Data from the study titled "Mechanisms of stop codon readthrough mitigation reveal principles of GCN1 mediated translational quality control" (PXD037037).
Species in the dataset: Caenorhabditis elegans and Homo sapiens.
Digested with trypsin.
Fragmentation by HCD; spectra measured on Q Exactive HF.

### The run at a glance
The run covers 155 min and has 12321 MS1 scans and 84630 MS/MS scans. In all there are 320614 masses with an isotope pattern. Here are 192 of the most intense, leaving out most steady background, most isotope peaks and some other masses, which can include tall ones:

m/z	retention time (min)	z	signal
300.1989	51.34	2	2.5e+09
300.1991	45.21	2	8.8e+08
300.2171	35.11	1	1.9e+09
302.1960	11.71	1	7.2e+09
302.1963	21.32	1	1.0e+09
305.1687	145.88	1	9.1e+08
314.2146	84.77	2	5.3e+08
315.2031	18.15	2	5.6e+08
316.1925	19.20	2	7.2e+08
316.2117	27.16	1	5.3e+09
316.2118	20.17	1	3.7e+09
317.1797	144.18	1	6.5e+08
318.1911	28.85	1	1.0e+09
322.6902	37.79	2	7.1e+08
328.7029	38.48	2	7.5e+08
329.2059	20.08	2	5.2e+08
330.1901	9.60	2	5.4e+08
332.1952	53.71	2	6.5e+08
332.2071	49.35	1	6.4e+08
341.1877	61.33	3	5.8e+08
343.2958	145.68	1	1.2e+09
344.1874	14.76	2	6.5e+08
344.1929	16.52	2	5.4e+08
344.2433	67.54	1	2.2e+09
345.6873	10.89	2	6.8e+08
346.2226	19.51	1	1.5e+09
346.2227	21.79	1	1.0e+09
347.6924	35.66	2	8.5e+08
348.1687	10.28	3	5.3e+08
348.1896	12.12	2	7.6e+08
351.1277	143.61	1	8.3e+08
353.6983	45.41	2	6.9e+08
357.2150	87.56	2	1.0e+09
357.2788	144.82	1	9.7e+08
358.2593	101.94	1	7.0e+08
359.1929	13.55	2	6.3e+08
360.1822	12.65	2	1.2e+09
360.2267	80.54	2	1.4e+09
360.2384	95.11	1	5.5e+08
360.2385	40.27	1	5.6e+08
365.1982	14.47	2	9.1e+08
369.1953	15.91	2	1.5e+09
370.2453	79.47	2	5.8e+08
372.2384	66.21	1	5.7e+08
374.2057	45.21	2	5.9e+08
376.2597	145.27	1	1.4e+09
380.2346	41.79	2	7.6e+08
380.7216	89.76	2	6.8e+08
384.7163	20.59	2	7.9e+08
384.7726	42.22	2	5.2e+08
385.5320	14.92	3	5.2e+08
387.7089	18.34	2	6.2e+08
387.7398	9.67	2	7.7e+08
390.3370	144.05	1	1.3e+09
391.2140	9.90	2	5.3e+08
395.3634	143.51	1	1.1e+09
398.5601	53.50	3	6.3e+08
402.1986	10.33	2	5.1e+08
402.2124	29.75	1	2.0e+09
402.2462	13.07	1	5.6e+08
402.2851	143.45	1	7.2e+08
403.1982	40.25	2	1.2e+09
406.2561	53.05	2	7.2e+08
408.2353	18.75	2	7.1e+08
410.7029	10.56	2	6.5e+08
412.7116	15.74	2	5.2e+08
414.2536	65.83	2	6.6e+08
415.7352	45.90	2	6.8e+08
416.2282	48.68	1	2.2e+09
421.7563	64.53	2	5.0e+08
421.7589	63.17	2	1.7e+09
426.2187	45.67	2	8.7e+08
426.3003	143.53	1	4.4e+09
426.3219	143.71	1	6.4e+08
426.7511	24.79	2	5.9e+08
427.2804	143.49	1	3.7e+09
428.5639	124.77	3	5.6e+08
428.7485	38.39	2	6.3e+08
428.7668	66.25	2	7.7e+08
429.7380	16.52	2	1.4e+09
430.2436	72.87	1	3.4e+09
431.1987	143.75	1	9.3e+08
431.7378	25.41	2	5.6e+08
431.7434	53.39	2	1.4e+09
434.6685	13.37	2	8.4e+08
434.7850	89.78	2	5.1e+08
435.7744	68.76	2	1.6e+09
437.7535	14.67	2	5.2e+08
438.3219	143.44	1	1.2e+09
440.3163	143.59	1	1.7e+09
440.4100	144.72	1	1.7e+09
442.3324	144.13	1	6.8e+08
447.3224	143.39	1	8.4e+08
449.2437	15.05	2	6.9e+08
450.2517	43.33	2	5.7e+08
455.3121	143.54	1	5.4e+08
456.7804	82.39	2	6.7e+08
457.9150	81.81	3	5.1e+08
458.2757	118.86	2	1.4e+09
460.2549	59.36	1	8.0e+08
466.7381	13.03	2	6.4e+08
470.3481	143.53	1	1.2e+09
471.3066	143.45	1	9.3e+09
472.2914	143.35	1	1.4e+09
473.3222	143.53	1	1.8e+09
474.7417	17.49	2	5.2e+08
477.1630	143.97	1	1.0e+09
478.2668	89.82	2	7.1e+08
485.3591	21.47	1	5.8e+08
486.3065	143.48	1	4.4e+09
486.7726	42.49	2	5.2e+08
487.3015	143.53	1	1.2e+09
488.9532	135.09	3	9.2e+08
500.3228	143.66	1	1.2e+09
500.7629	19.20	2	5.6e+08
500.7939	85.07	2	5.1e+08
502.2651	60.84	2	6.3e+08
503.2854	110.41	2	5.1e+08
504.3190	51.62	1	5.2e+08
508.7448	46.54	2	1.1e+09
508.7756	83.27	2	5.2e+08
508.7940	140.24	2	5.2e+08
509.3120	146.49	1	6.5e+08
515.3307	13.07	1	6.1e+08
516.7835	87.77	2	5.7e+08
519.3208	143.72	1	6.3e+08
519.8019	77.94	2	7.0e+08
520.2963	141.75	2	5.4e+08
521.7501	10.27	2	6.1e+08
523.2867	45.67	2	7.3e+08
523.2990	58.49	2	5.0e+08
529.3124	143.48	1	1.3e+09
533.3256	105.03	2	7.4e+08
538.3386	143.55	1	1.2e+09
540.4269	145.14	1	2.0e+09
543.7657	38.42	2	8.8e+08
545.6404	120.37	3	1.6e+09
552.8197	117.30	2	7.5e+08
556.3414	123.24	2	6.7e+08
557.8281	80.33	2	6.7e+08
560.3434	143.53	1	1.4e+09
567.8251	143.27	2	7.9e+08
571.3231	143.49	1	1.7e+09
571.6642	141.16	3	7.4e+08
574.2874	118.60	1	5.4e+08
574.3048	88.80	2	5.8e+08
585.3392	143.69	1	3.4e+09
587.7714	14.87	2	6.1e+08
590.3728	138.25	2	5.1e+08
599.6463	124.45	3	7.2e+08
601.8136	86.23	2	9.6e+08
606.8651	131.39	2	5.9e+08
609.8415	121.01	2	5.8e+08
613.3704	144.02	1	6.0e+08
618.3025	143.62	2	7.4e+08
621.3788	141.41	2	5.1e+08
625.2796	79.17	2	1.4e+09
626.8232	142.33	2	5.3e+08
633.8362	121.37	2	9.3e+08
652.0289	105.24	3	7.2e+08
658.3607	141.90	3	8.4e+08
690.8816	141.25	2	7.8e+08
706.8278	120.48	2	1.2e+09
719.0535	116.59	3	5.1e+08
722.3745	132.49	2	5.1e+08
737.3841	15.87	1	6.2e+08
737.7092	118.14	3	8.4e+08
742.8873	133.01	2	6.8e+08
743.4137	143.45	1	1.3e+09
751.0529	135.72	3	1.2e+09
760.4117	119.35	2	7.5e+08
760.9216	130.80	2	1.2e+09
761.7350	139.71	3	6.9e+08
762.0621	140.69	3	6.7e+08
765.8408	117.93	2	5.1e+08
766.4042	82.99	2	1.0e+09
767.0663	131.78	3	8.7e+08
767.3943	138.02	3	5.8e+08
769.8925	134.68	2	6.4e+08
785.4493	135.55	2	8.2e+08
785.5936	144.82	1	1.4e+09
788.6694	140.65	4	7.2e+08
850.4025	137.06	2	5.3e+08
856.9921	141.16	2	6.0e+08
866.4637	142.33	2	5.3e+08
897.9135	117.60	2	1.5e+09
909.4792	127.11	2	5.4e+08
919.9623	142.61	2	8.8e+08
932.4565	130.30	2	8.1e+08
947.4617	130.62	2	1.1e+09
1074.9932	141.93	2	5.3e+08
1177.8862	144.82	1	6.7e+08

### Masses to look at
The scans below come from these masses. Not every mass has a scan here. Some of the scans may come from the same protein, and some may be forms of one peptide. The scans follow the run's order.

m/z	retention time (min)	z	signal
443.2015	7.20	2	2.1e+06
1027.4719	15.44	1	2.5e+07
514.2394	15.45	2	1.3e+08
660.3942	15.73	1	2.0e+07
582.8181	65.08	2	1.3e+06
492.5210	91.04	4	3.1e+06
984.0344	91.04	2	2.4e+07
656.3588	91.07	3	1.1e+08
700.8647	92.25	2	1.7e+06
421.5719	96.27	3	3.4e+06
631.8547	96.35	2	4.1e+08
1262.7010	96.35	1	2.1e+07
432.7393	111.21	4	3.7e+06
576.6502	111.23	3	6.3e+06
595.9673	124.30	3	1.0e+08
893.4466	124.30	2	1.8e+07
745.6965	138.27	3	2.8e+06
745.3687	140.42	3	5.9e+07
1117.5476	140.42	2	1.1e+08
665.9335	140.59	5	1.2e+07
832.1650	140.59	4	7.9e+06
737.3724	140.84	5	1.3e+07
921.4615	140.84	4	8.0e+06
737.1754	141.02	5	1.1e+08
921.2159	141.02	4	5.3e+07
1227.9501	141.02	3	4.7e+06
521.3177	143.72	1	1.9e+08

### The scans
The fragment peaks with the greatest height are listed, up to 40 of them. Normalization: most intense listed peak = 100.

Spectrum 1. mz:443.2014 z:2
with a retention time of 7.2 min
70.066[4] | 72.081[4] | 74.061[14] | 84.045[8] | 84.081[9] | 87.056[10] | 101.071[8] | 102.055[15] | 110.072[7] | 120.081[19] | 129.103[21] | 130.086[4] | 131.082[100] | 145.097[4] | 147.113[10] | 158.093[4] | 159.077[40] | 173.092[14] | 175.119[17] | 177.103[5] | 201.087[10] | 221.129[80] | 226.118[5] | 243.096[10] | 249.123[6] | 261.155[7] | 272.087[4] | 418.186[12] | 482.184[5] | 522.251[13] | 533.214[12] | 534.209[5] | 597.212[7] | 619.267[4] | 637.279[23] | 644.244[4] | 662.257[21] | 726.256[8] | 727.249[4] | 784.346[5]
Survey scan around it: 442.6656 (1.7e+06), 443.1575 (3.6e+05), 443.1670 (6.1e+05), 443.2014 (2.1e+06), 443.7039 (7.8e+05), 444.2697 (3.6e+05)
Call: TFDSSSNK
Probability: 0.99
Other possibilities: none close
From: Probable voltage-dependent anion-selective channel (vdac-1, Q21752)
Fragment ions:
| m/z | ion |
|---|---|
| 74.061 | a1+ |
| 84.081 | Imm-K-NH3 |
| 87.056 | Imm-N |
| 120.081 | Imm-F |
| 129.103 | y1-H2O+ |
| 130.086 | y1-NH3+ |
| 147.113 | y1+ |
| 221.129 | a2+ |
| 249.123 | b2+ |
| 261.155 | y2+ |
| 522.251 | y5+ |
| 619.267 | y6-H2O+ |
| 637.279 | y6+ |
| 784.346 | y7+ |

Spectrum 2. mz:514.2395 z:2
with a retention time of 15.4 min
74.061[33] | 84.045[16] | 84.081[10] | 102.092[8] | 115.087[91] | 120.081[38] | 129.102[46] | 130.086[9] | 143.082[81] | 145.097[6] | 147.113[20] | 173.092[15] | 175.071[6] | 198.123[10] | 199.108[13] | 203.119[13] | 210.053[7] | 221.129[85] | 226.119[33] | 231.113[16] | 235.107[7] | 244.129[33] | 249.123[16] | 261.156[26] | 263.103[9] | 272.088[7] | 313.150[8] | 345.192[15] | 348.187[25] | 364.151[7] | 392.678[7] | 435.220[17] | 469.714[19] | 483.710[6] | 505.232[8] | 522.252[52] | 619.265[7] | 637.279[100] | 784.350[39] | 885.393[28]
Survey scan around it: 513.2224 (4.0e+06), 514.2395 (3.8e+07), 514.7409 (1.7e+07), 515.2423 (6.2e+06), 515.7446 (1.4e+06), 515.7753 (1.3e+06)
Relative to scan 1, the neutral mass is about 142.08 Da heavier. Recurring here: that scan's y1+, y2+, y5+, y6+ and y7+.
Call: AATFDSSSNK
Probability: 0.99
Other possibilities: none close
From: Probable voltage-dependent anion-selective channel (vdac-1, Q21752)
Fragment ions:
| m/z | ion |
|---|---|
| 74.061 | Imm-T |
| 84.081 | Imm-K-NH3 |
| 115.087 | a2+ |
| 120.081 | Imm-F |
| 129.102 | y1-H2O+ |
| 130.086 | y1-NH3+ |
| 143.082 | b2+ |
| 145.097 | int. AT-CO |
| 147.113 | y1+ |
| 173.092 | int. AT |
| 175.071 | int. SS |
| 221.129 | int. TF-CO |
| 226.119 | b3-H2O+ |
| 231.113 | int. TF-H2O |
| 235.107 | int. FD-CO |
| 244.129 | b3+ |
| 249.123 | int. TF |
| 261.156 | y2+ |
| 263.103 | int. FD |
| 348.187 | y3+ |
| 364.151 | int. TFD |
| 392.678 | y7++ |
| 435.220 | y4+ |
| 469.714 | y9-H2O++ |
| 505.232 | prec-H2O++ |
| 522.252 | y5+ |
| 619.265 | y6-H2O+ |
| 637.279 | y6+ |
| 784.350 | y7+ |
| 885.393 | y8+ |

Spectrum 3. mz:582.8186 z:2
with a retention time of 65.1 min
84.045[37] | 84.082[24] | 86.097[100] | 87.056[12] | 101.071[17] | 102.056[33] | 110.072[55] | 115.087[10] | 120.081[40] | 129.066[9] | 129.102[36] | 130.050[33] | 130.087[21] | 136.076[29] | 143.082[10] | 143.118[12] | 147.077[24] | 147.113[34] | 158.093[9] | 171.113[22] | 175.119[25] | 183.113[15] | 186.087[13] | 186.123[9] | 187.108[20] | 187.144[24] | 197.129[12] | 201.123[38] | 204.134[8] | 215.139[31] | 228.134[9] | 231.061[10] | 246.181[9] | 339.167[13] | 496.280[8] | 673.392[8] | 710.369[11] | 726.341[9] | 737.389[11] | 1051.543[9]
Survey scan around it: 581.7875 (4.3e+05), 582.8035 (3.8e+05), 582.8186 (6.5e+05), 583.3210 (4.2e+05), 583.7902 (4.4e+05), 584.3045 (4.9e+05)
Call: LGGNLDVK(cm)YK
Probability: 0.70
Other possibilities: none close
From: Probable voltage-dependent anion-selective channel (vdac-1, Q21752), if the peptide is right
Fragment ions:
| m/z | ion |
|---|---|
| 84.082 | Imm-K-NH3 |
| 86.097 | Imm-L/I |
| 87.056 | Imm-N |
| 129.102 | y1-H2O+ |
| 130.087 | y1-NH3+ |
| 136.076 | Imm-Y |
| 143.118 | a2+ |
| 147.113 | y1+ |
| 171.113 | b2+ |
| 228.134 | b3+ |
| 496.280 | y3+ |
| 710.369 | y5+ |
| 1051.543 | y9+ |

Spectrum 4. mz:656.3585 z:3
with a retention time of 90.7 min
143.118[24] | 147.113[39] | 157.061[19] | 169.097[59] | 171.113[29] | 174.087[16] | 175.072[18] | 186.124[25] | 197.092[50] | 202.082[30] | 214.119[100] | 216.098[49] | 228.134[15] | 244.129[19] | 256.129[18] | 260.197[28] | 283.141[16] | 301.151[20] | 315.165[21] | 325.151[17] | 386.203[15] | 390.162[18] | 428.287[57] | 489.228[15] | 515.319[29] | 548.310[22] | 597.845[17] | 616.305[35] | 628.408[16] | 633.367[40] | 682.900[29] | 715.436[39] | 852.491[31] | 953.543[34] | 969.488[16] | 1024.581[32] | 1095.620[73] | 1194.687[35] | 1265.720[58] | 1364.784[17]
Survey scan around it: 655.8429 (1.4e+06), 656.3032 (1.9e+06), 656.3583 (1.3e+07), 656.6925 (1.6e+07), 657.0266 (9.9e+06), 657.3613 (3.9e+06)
Call: VNSSSQVAVAATHSLSPALK
Probability: 0.99
Other possibilities: none close
From: Probable voltage-dependent anion-selective channel (vdac-1, Q21752)
Fragment ions:
| m/z | ion |
|---|---|
| 143.118 | int. VA-CO |
| 147.113 | y1+ |
| 157.061 | int. SS-H2O |
| 169.097 | int. PA |
| 171.113 | int. VA |
| 174.087 | int. NS-CO |
| 175.072 | int. SS |
| 186.124 | a2+ |
| 197.092 | b2-NH3+ |
| 202.082 | int. NS |
| 214.119 | b2+ |
| 216.098 | int. SQ |
| 228.134 | int. QV |
| 244.129 | int. AAT |
| 256.129 | int. SPA |
| 260.197 | y2+ |
| 283.141 | b3-H2O+ |
| 301.151 | b3+ |
| 315.165 | int. SQV |
| 386.203 | int. SQVA |
| 390.162 | int. SSSQ |
| 428.287 | y4+ |
| 515.319 | y5+ |
| 548.310 | y11++ |
| 597.845 | y12++ |
| 628.408 | y6+ |
| 633.367 | y13++ |
| 682.900 | y14++ |
| 715.436 | y7+ |
| 852.491 | y8+ |
| 953.543 | y9+ |
| 1024.581 | y10+ |
| 1095.620 | y11+ |
| 1194.687 | y12+ |
| 1265.720 | y13+ |
| 1364.784 | y14+ |

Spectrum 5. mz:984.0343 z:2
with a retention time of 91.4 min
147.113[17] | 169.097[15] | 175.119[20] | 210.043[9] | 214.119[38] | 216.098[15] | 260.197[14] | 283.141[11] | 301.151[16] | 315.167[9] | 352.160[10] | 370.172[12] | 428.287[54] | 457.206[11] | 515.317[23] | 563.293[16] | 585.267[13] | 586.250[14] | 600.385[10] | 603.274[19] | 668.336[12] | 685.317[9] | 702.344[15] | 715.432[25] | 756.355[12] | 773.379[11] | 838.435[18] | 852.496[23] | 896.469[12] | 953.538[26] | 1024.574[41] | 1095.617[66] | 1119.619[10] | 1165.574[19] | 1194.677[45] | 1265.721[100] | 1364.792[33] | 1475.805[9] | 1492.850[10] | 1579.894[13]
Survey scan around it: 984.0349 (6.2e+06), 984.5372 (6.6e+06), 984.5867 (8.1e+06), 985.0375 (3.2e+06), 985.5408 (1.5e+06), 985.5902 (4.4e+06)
The same neutral mass as scan 4, at another charge. Shared peaks include scan 4's y7+, y8+, y9+, y10+, y11+, y12+, y13+ and y14+.
Call: VNSSSQVAVAATHSLSPALK
Probability: 0.99
Other possibilities: none close
From: Probable voltage-dependent anion-selective channel (vdac-1, Q21752)
Fragment ions:
| m/z | ion |
|---|---|
| 147.113 | y1+ |
| 169.097 | int. PA |
| 214.119 | b2+ |
| 216.098 | int. SQ |
| 260.197 | y2+ |
| 283.141 | b3-H2O+ |
| 301.151 | b3+ |
| 315.167 | int. SQV |
| 370.172 | b4-H2O+ |
| 428.287 | y4+ |
| 457.206 | b5-H2O+ |
| 515.317 | y5+ |
| 585.267 | b6-H2O+ |
| 586.250 | b6-NH3+ |
| 603.274 | b6+ |
| 685.317 | b7-NH3+ |
| 702.344 | b7+ |
| 715.432 | y7+ |
| 756.355 | b8-NH3+ |
| 773.379 | b8+ |
| 852.496 | y8+ |
| 953.538 | y9+ |
| 1024.574 | y10+ |
| 1095.617 | y11+ |
| 1194.677 | y12+ |
| 1265.721 | y13+ |
| 1364.792 | y14+ |
| 1492.850 | y15+ |
| 1579.894 | y16+ |

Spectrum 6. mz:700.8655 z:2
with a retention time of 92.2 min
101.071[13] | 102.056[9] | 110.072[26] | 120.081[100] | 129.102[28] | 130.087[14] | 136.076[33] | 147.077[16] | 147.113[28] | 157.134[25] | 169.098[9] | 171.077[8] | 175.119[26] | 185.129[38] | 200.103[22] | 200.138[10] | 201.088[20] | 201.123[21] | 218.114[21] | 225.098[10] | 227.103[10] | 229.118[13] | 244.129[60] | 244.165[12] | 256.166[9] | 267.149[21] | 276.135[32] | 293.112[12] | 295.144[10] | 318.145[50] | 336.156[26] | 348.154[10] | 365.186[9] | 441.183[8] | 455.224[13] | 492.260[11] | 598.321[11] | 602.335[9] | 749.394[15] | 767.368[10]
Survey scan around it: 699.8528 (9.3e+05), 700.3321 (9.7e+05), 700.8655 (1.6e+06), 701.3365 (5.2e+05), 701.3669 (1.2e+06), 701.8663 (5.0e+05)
Call: none found

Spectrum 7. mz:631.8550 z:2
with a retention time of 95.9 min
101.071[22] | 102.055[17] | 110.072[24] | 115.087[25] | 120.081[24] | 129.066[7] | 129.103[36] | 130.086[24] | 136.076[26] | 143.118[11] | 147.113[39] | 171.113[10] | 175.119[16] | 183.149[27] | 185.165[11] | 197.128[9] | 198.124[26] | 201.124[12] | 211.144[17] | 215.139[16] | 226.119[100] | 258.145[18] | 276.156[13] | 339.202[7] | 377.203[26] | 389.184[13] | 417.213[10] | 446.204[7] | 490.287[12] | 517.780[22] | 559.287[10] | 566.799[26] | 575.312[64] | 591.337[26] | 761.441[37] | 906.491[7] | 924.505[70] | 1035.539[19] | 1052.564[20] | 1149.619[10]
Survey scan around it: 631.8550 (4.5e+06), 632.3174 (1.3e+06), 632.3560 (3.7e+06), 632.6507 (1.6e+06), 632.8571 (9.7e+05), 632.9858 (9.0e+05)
Call: IPQYGITLTEK
Probability: 0.99
Other possibilities: none close
From: Probable voltage-dependent anion-selective channel (vdac-1, Q21752)
Fragment ions:
| m/z | ion |
|---|---|
| 101.071 | Imm-Q |
| 102.055 | Imm-E |
| 129.103 | y1-H2O+ |
| 130.086 | y1-NH3+ |
| 136.076 | Imm-Y |
| 143.118 | int. GI-CO |
| 147.113 | y1+ |
| 171.113 | int. GI |
| 183.149 | a2+ |
| 197.128 | int. IT-H2O |
| 198.124 | int. PQ-CO |
| 211.144 | b2+ |
| 215.139 | int. IT |
| 226.119 | int. PQ |
| 258.145 | y2-H2O+ |
| 276.156 | y2+ |
| 339.202 | b3+ |
| 377.203 | y3+ |
| 389.184 | int. PQY |
| 446.204 | int. PQYG |
| 490.287 | y4+ |
| 517.780 | y9-H2O++ |
| 559.287 | b5+ |
| 566.799 | y10-NH3++ |
| 575.312 | y10++ |
| 591.337 | y5+ |
| 761.441 | y7+ |
| 906.491 | y8-H2O+ |
| 924.505 | y8+ |
| 1035.539 | y9-NH3+ |
| 1052.564 | y9+ |
| 1149.619 | y10+ |

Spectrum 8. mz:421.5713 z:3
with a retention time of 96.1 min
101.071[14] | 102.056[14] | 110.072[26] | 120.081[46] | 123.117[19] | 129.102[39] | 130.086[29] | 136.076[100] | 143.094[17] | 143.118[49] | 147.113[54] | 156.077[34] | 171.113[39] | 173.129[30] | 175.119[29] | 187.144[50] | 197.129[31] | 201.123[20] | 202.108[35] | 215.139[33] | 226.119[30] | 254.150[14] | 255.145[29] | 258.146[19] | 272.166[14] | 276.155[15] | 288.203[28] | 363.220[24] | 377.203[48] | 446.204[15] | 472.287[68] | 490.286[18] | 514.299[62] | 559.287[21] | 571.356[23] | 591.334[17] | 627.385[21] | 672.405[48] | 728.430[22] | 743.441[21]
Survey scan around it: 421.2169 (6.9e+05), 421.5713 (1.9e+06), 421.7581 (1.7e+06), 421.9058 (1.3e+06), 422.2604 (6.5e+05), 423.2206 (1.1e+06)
Same neutral mass as scan 7, at another charge and at about the same time. Shared peaks include scan 7's b5+, y1+, y2+, y3+, y4+ and y5+.
Call: IPQYGITLTEK
Probability: 0.99
Other possibilities: none close
From: Probable voltage-dependent anion-selective channel (vdac-1, Q21752)
Fragment ions:
| m/z | ion |
|---|---|
| 101.071 | Imm-Q |
| 102.056 | Imm-E |
| 129.102 | y1-H2O+ |
| 130.086 | y1-NH3+ |
| 136.076 | Imm-Y |
| 147.113 | y1+ |
| 258.146 | y2-H2O+ |
| 276.155 | y2+ |
| 377.203 | y3+ |
| 446.204 | int. PQYG |
| 490.286 | y4+ |
| 559.287 | b5+ |
| 591.334 | y5+ |
Likely co-fragmented peptide: VATVSLPR [z=2] - b2+ 171.113, y1+ 175.119, y4+ 472.287, y5+ 571.356, y6+ 672.405, y7+ 743.441

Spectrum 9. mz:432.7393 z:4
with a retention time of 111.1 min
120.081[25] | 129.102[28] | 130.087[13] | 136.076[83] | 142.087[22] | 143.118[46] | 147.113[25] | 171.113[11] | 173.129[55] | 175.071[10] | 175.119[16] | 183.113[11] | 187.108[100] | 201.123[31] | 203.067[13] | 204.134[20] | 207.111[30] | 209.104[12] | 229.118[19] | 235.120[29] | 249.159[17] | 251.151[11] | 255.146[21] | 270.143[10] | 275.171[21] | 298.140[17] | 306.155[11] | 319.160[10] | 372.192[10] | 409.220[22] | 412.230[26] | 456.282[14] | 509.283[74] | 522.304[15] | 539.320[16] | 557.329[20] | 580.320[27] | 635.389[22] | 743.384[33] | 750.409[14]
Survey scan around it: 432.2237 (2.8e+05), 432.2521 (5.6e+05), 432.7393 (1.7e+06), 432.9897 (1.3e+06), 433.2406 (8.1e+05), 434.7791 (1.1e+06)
Call: GLK(cm)VTLDSLYAPHAGK
Probability: 0.70
Other possibilities: none close
From: Probable voltage-dependent anion-selective channel (vdac-1, Q21752), if the peptide is right
Fragment ions:
| m/z | ion |
|---|---|
| 129.102 | y1-H2O+ |
| 130.087 | y1-NH3+ |
| 136.076 | Imm-Y |
| 143.118 | a2+ |
| 147.113 | y1+ |
| 171.113 | b2+ |
| 173.129 | int. VT-CO |
| 175.071 | int. DS-CO |
| 183.113 | int. VT-H2O |
| 187.108 | y2-NH3+ |
| 201.123 | int. VT |
| 203.067 | int. DS |
| 204.134 | y2+ |
| 209.104 | int. HA |
| 229.118 | int. LD |
| 235.120 | int. PH |
| 255.146 | y5++ |
| 275.171 | y3+ |
| 306.155 | int. APH |
| 372.192 | y7++ |
| 412.230 | y4+ |
| 456.282 | b4+ |
| 509.283 | y5+ |
| 539.320 | b5-H2O+ |
| 557.329 | b5+ |
| 580.320 | y6+ |
| 743.384 | y7+ |

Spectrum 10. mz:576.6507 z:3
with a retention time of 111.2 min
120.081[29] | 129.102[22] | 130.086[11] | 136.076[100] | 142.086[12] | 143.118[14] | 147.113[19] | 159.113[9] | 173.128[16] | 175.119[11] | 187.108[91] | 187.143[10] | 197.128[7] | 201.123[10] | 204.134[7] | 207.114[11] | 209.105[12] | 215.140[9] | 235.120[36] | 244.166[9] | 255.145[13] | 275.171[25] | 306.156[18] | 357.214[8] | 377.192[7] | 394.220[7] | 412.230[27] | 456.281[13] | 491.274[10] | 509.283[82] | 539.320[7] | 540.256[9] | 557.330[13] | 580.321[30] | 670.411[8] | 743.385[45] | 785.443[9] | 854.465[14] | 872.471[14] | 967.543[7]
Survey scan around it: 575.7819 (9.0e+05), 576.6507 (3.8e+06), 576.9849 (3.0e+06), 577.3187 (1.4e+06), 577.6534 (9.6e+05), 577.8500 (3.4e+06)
Call: GLK(cm)VTLDSLYAPHAGK
Probability: 0.70
Other possibilities: none close
From: Probable voltage-dependent anion-selective channel (vdac-1, Q21752), if the peptide is right
Fragment ions:
| m/z | ion |
|---|---|
| 129.102 | y1-H2O+ |
| 130.086 | y1-NH3+ |
| 136.076 | Imm-Y |
| 143.118 | a2+ |
| 147.113 | y1+ |
| 173.128 | int. VT-CO |
| 187.108 | y2-NH3+ |
| 187.143 | int. TL-CO |
| 197.128 | int. TL-H2O |
| 201.123 | int. VT |
| 204.134 | y2+ |
| 209.105 | int. HA |
| 215.140 | int. TL |
| 235.120 | int. PH |
| 255.145 | y5++ |
| 275.171 | y3+ |
| 306.156 | int. APH |
| 357.214 | b3+ |
| 377.192 | int. APHA |
| 394.220 | y4-H2O+ |
| 412.230 | y4+ |
| 456.281 | b4+ |
| 509.283 | y5+ |
| 539.320 | b5-H2O+ |
| 557.330 | b5+ |
| 580.321 | y6+ |
| 670.411 | b6+ |
| 743.385 | y7+ |
| 785.443 | b7+ |
| 854.465 | b8-H2O+ |
| 872.471 | b8+ |
| 967.543 | b9-H2O+ |

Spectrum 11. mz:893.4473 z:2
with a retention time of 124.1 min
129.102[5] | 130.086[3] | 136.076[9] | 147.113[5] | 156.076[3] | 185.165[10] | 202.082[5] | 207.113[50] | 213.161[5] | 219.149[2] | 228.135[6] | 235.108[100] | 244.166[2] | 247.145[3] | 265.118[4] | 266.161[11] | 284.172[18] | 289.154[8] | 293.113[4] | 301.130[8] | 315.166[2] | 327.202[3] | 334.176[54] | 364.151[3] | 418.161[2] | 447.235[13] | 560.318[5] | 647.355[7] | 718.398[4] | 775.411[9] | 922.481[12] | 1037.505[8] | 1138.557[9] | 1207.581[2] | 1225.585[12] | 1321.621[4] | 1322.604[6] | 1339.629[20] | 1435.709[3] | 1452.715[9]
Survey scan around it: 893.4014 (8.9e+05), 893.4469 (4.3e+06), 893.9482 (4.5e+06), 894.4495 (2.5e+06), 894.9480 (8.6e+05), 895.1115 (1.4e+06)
Call: SFVINSTDFGASLYHK
Probability: 0.99
Other possibilities: none close
From: Probable voltage-dependent anion-selective channel (vdac-1, Q21752)
Fragment ions:
| m/z | ion |
|---|---|
| 129.102 | y1-H2O+ |
| 130.086 | y1-NH3+ |
| 136.076 | Imm-Y |
| 147.113 | y1+ |
| 185.165 | int. VI-CO |
| 202.082 | int. NS |
| 207.113 | a2+ |
| 213.161 | int. VI |
| 219.149 | int. FV-CO |
| 228.135 | int. IN |
| 235.108 | b2+ |
| 247.145 | int. FV |
| 266.161 | y2-H2O+ |
| 284.172 | y2+ |
| 301.130 | int. YH |
| 315.166 | int. INS |
| 327.202 | int. VIN |
| 334.176 | b3+ |
| 364.151 | int. TDF |
| 447.235 | y3+ |
| 560.318 | y4+ |
| 647.355 | y5+ |
| 775.411 | y7+ |
| 922.481 | y8+ |
| 1037.505 | y9+ |
| 1138.557 | y10+ |
| 1207.581 | y11-H2O+ |
| 1225.585 | y11+ |
| 1452.715 | y13+ |

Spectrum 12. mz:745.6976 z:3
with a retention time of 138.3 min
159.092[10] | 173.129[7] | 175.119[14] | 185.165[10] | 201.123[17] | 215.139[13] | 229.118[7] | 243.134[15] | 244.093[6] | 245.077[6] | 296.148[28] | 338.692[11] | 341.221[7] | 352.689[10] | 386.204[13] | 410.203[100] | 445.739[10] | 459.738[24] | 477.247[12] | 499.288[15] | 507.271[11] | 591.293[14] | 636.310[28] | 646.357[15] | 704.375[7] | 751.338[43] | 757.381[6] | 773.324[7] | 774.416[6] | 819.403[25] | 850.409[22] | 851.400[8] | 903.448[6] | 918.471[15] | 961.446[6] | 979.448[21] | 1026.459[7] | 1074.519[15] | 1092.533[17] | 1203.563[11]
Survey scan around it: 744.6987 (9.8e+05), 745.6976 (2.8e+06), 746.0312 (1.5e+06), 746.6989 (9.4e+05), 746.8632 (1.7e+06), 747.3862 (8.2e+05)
Call: WNTENQLGTVIEVN(deam)EQFGR
Probability: 0.90
Other possibilities: none close
From: Probable voltage-dependent anion-selective channel (vdac-1, Q21752)
Fragment ions:
| m/z | ion |
|---|---|
| 159.092 | Imm-W |
| 175.119 | y1+ |
| 507.271 | y4+ |
| 636.310 | y5+ |
| 751.338 | y6+ |
| 773.324 | b6+ |
| 850.409 | y7+ |
| 961.446 | y8-H2O+ |
| 979.448 | y8+ |
| 1026.459 | b9-H2O+ |
| 1074.519 | y9-H2O+ |
| 1092.533 | y9+ |

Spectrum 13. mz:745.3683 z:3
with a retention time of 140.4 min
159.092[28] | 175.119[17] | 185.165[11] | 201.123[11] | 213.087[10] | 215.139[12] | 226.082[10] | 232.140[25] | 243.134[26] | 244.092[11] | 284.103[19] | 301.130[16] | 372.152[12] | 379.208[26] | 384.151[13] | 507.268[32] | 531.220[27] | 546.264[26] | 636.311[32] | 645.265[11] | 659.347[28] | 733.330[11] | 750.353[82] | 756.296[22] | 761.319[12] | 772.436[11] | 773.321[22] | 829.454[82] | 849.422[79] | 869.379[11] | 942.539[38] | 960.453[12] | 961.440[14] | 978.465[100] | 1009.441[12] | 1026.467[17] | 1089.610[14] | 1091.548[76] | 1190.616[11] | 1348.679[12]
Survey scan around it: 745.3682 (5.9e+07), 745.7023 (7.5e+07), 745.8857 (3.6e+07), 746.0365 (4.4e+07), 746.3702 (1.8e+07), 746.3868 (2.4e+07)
Relative to scan 12, the neutral mass is about 0.99 Da lighter. The peaks in common include that scan's b6+, y1+, y4+ and y5+. Shifted by that mass: that scan's y6+ to 750.353, y7+ to 849.422, y8+ to 978.465, y9+ to 1091.548.
Call: WNTENQLGTVIEVNEQFGR
Probability: 0.99
Other possibilities: none close
From: Probable voltage-dependent anion-selective channel (vdac-1, Q21752)
Fragment ions:
| m/z | ion |
|---|---|
| 159.092 | Imm-W |
| 175.119 | y1+ |
| 201.123 | int. TV |
| 215.139 | int. IE-CO |
| 226.082 | int. EN-H2O |
| 232.140 | y2+ |
| 243.134 | int. IE |
| 244.092 | int. EN |
| 284.103 | b2-NH3+ |
| 301.130 | b2+ |
| 372.152 | int. ENQ |
| 379.208 | y3+ |
| 507.268 | y4+ |
| 531.220 | b4+ |
| 636.311 | y5+ |
| 645.265 | b5+ |
| 733.330 | y6-NH3+ |
| 750.353 | y6+ |
| 756.296 | b6-NH3+ |
| 773.321 | b6+ |
| 849.422 | y7+ |
| 869.379 | b7-NH3+ |
| 960.453 | y8-H2O+ |
| 961.440 | y8-NH3+ |
| 978.465 | y8+ |
| 1026.467 | b9-H2O+ |
| 1091.548 | y9+ |
| 1190.616 | y10+ |
| 1348.679 | y12+ |
Likely co-fragmented peptide: ETGNFLGLLAENGR [z=2] - y5+ 546.264, y6+ 659.347, y7+ 772.436, y8+ 829.454, y9+ 942.539, y10+ 1089.610

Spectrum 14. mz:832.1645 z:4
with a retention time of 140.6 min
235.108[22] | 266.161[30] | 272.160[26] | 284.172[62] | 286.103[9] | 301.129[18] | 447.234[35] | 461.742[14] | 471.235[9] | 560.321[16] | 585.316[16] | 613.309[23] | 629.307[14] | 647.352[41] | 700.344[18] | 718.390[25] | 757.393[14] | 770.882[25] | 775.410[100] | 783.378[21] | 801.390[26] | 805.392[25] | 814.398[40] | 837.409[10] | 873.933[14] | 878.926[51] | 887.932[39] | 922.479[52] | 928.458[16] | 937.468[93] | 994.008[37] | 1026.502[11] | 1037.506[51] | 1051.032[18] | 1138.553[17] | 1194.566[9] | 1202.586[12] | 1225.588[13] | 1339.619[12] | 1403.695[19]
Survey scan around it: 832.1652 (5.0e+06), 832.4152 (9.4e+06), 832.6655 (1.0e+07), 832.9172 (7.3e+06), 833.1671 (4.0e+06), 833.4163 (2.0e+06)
Against scan 11, the neutral mass is about 1539.75 Da heavier. Shared peaks include scan 11's y3+, y4+, y5+, y7+, y8+, y9+, y10+ and y11+.
Call: SLAFGHSTPQYTLHSFVINSTDFGASLYHK
Probability: 0.99
Other possibilities: none close
From: Probable voltage-dependent anion-selective channel (vdac-1, Q21752)
Fragment ions:
| m/z | ion |
|---|---|
| 235.108 | int. SF |
| 266.161 | y2-H2O+ |
| 272.160 | b3+ |
| 284.172 | y2+ |
| 301.129 | int. YH |
| 447.234 | y3+ |
| 461.742 | y8++ |
| 471.235 | int. HSFV |
| 560.321 | y4+ |
| 585.316 | a6+ |
| 613.309 | b6+ |
| 647.352 | y5+ |
| 700.344 | b7+ |
| 718.390 | y6+ |
| 757.393 | y7-H2O+ |
| 770.882 | b14++ |
| 775.410 | y7+ |
| 783.378 | b8-H2O+ |
| 801.390 | b8+ |
| 805.392 | b15-H2O++ |
| 814.398 | b15++ |
| 878.926 | b16-H2O++ |
| 887.932 | b16++ |
| 922.479 | y8+ |
| 928.458 | b17-H2O++ |
| 937.468 | b17++ |
| 994.008 | b18++ |
| 1026.502 | b10+ |
| 1037.506 | y9+ |
| 1051.032 | b19++ |
| 1138.553 | y10+ |
| 1202.586 | b22++ |
| 1225.588 | y11+ |
| 1339.619 | y12+ |
| 1403.695 | b13+ |

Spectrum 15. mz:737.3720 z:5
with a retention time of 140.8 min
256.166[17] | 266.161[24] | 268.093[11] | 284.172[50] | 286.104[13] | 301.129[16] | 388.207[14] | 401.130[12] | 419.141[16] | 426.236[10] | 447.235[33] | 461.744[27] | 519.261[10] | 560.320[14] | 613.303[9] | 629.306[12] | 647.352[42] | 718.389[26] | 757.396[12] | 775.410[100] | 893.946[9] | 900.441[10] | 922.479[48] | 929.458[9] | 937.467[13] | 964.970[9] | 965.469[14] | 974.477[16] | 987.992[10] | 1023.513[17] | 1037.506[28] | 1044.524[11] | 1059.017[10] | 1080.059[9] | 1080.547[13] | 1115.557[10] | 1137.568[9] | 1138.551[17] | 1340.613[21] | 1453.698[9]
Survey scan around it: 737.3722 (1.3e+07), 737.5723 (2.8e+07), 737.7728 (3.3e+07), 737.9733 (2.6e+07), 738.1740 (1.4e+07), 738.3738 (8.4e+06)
Relative to scan 14, this peptide measures about 357.19 Da heavier. Shared peaks include scan 14's y4+, y5+, y6+, y7+, y8+, y8++, y9+ and y10+.
Call: LAATSLAFGHSTPQYTLHSFVIN(deam)STDFGASLYHK
Probability: 0.90
Other possibilities: none close
From: Probable voltage-dependent anion-selective channel (vdac-1, Q21752)
Fragment ions:
| m/z | ion |
|---|---|
| 256.166 | b3+ |
| 266.161 | y2-H2O+ |
| 284.172 | y2+ |
| 301.129 | int. YH |
| 388.207 | y7++ |
| 419.141 | int. N(deam)STD |
| 426.236 | b5-H2O+ |
| 447.235 | y3+ |
| 461.744 | y8++ |
| 519.261 | y9++ |
| 560.320 | y4+ |
| 647.352 | y5+ |
| 718.389 | y6+ |
| 757.396 | y7-H2O+ |
| 775.410 | y7+ |
| 893.946 | y16++ |
| 922.479 | y8+ |
| 1037.506 | y9+ |
| 1138.551 | y10+ |
| 1340.613 | y12+ |
| 1453.698 | y13+ |

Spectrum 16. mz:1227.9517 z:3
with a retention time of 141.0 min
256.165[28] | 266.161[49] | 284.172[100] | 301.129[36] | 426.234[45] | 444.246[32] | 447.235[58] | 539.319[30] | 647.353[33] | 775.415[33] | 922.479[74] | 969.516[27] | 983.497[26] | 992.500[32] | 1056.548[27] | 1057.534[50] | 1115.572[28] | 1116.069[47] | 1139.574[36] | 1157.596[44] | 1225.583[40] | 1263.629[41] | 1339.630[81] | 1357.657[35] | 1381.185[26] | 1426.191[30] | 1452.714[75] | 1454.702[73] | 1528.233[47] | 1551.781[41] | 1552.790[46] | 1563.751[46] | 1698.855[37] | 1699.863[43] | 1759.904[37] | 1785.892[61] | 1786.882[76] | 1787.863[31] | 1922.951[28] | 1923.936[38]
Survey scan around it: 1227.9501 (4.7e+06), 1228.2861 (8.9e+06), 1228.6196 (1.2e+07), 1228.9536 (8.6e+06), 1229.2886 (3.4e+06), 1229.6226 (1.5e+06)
Against scan 15, the neutral mass is about 0.99 Da lighter. Shared peaks include scan 15's b3+, y2+, y3+, y5+, y7+ and y8+. Shifted by that mass: that scan's y12+ to 1339.630, y13+ to 1452.714.
Call: LAATSLAFGHSTPQYTLHSFVINSTDFGASLYHK
Probability: 0.99
Other possibilities: none close
From: Probable voltage-dependent anion-selective channel (vdac-1, Q21752)
Fragment ions:
| m/z | ion |
|---|---|
| 256.165 | b3+ |
| 266.161 | y2-H2O+ |
| 284.172 | y2+ |
| 301.129 | int. YH |
| 426.234 | b5-H2O+ |
| 444.246 | b5+ |
| 447.235 | y3+ |
| 539.319 | b6-H2O+ |
| 647.353 | y5+ |
| 775.415 | y7+ |
| 922.479 | y8+ |
| 969.516 | b10+ |
| 983.497 | b19-H2O++ |
| 992.500 | b19++ |
| 1056.548 | b11+ |
| 1115.572 | b21++ |
| 1116.069 | b21++ iso1 |
| 1157.596 | b12+ |
| 1225.583 | y11+ |
| 1339.630 | y12+ |
| 1452.714 | y13+ |
| 1551.781 | y14+ |
| 1552.790 | y14+ iso1 |
| 1698.855 | y15+ |
| 1699.863 | y15+ iso1 |
| 1759.904 | b17+ |
| 1785.892 | y16+ |
| 1786.882 | y16+ iso1 |
| 1922.951 | y17+ |

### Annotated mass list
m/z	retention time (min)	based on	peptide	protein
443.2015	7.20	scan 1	TFDSSSNK	vdac-1
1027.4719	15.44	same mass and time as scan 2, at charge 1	AATFDSSSNK	vdac-1
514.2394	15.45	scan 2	AATFDSSSNK	vdac-1
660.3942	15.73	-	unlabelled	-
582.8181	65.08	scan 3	LGGNLDVK(cm)YK (uncertain)	vdac-1, if the peptide is right
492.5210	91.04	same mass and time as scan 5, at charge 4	VNSSSQVAVAATHSLSPALK	vdac-1
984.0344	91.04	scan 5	VNSSSQVAVAATHSLSPALK	vdac-1
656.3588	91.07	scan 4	VNSSSQVAVAATHSLSPALK	vdac-1
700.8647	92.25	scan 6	unlabelled	-
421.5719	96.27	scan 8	IPQYGITLTEK	vdac-1
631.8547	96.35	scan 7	IPQYGITLTEK	vdac-1
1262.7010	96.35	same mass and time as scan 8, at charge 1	IPQYGITLTEK	vdac-1
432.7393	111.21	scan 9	GLK(cm)VTLDSLYAPHAGK (uncertain)	vdac-1, if the peptide is right
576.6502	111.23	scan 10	GLK(cm)VTLDSLYAPHAGK (uncertain)	vdac-1, if the peptide is right
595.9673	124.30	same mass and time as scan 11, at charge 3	SFVINSTDFGASLYHK	vdac-1
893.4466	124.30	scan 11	SFVINSTDFGASLYHK	vdac-1
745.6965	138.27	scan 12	WNTENQLGTVIEVN(deam)EQFGR	vdac-1
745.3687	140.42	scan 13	WNTENQLGTVIEVNEQFGR	vdac-1
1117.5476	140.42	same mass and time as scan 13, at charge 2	WNTENQLGTVIEVNEQFGR	vdac-1
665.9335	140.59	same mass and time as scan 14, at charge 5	SLAFGHSTPQYTLHSFVINSTDFGASLYHK	vdac-1
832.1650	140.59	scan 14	SLAFGHSTPQYTLHSFVINSTDFGASLYHK	vdac-1
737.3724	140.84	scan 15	LAATSLAFGHSTPQYTLHSFVIN(deam)STDFGASLYHK	vdac-1
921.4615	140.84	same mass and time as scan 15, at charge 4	LAATSLAFGHSTPQYTLHSFVIN(deam)STDFGASLYHK	vdac-1
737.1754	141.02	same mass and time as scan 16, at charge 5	LAATSLAFGHSTPQYTLHSFVINSTDFGASLYHK	vdac-1
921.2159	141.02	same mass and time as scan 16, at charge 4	LAATSLAFGHSTPQYTLHSFVINSTDFGASLYHK	vdac-1
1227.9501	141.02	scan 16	LAATSLAFGHSTPQYTLHSFVINSTDFGASLYHK	vdac-1
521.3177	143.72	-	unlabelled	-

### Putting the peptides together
- Scans 1, 2, 4, 5, 7, 8, 11, 12, 13, 14, 15 and 16: 8 peptides of Probable voltage-dependent anion-selective channel (vdac-1, Q21752). These scans cover residues 65-94, 154-197 and 237-256 of its 283 residues. Scans 3, 9 and 10 may belong here too.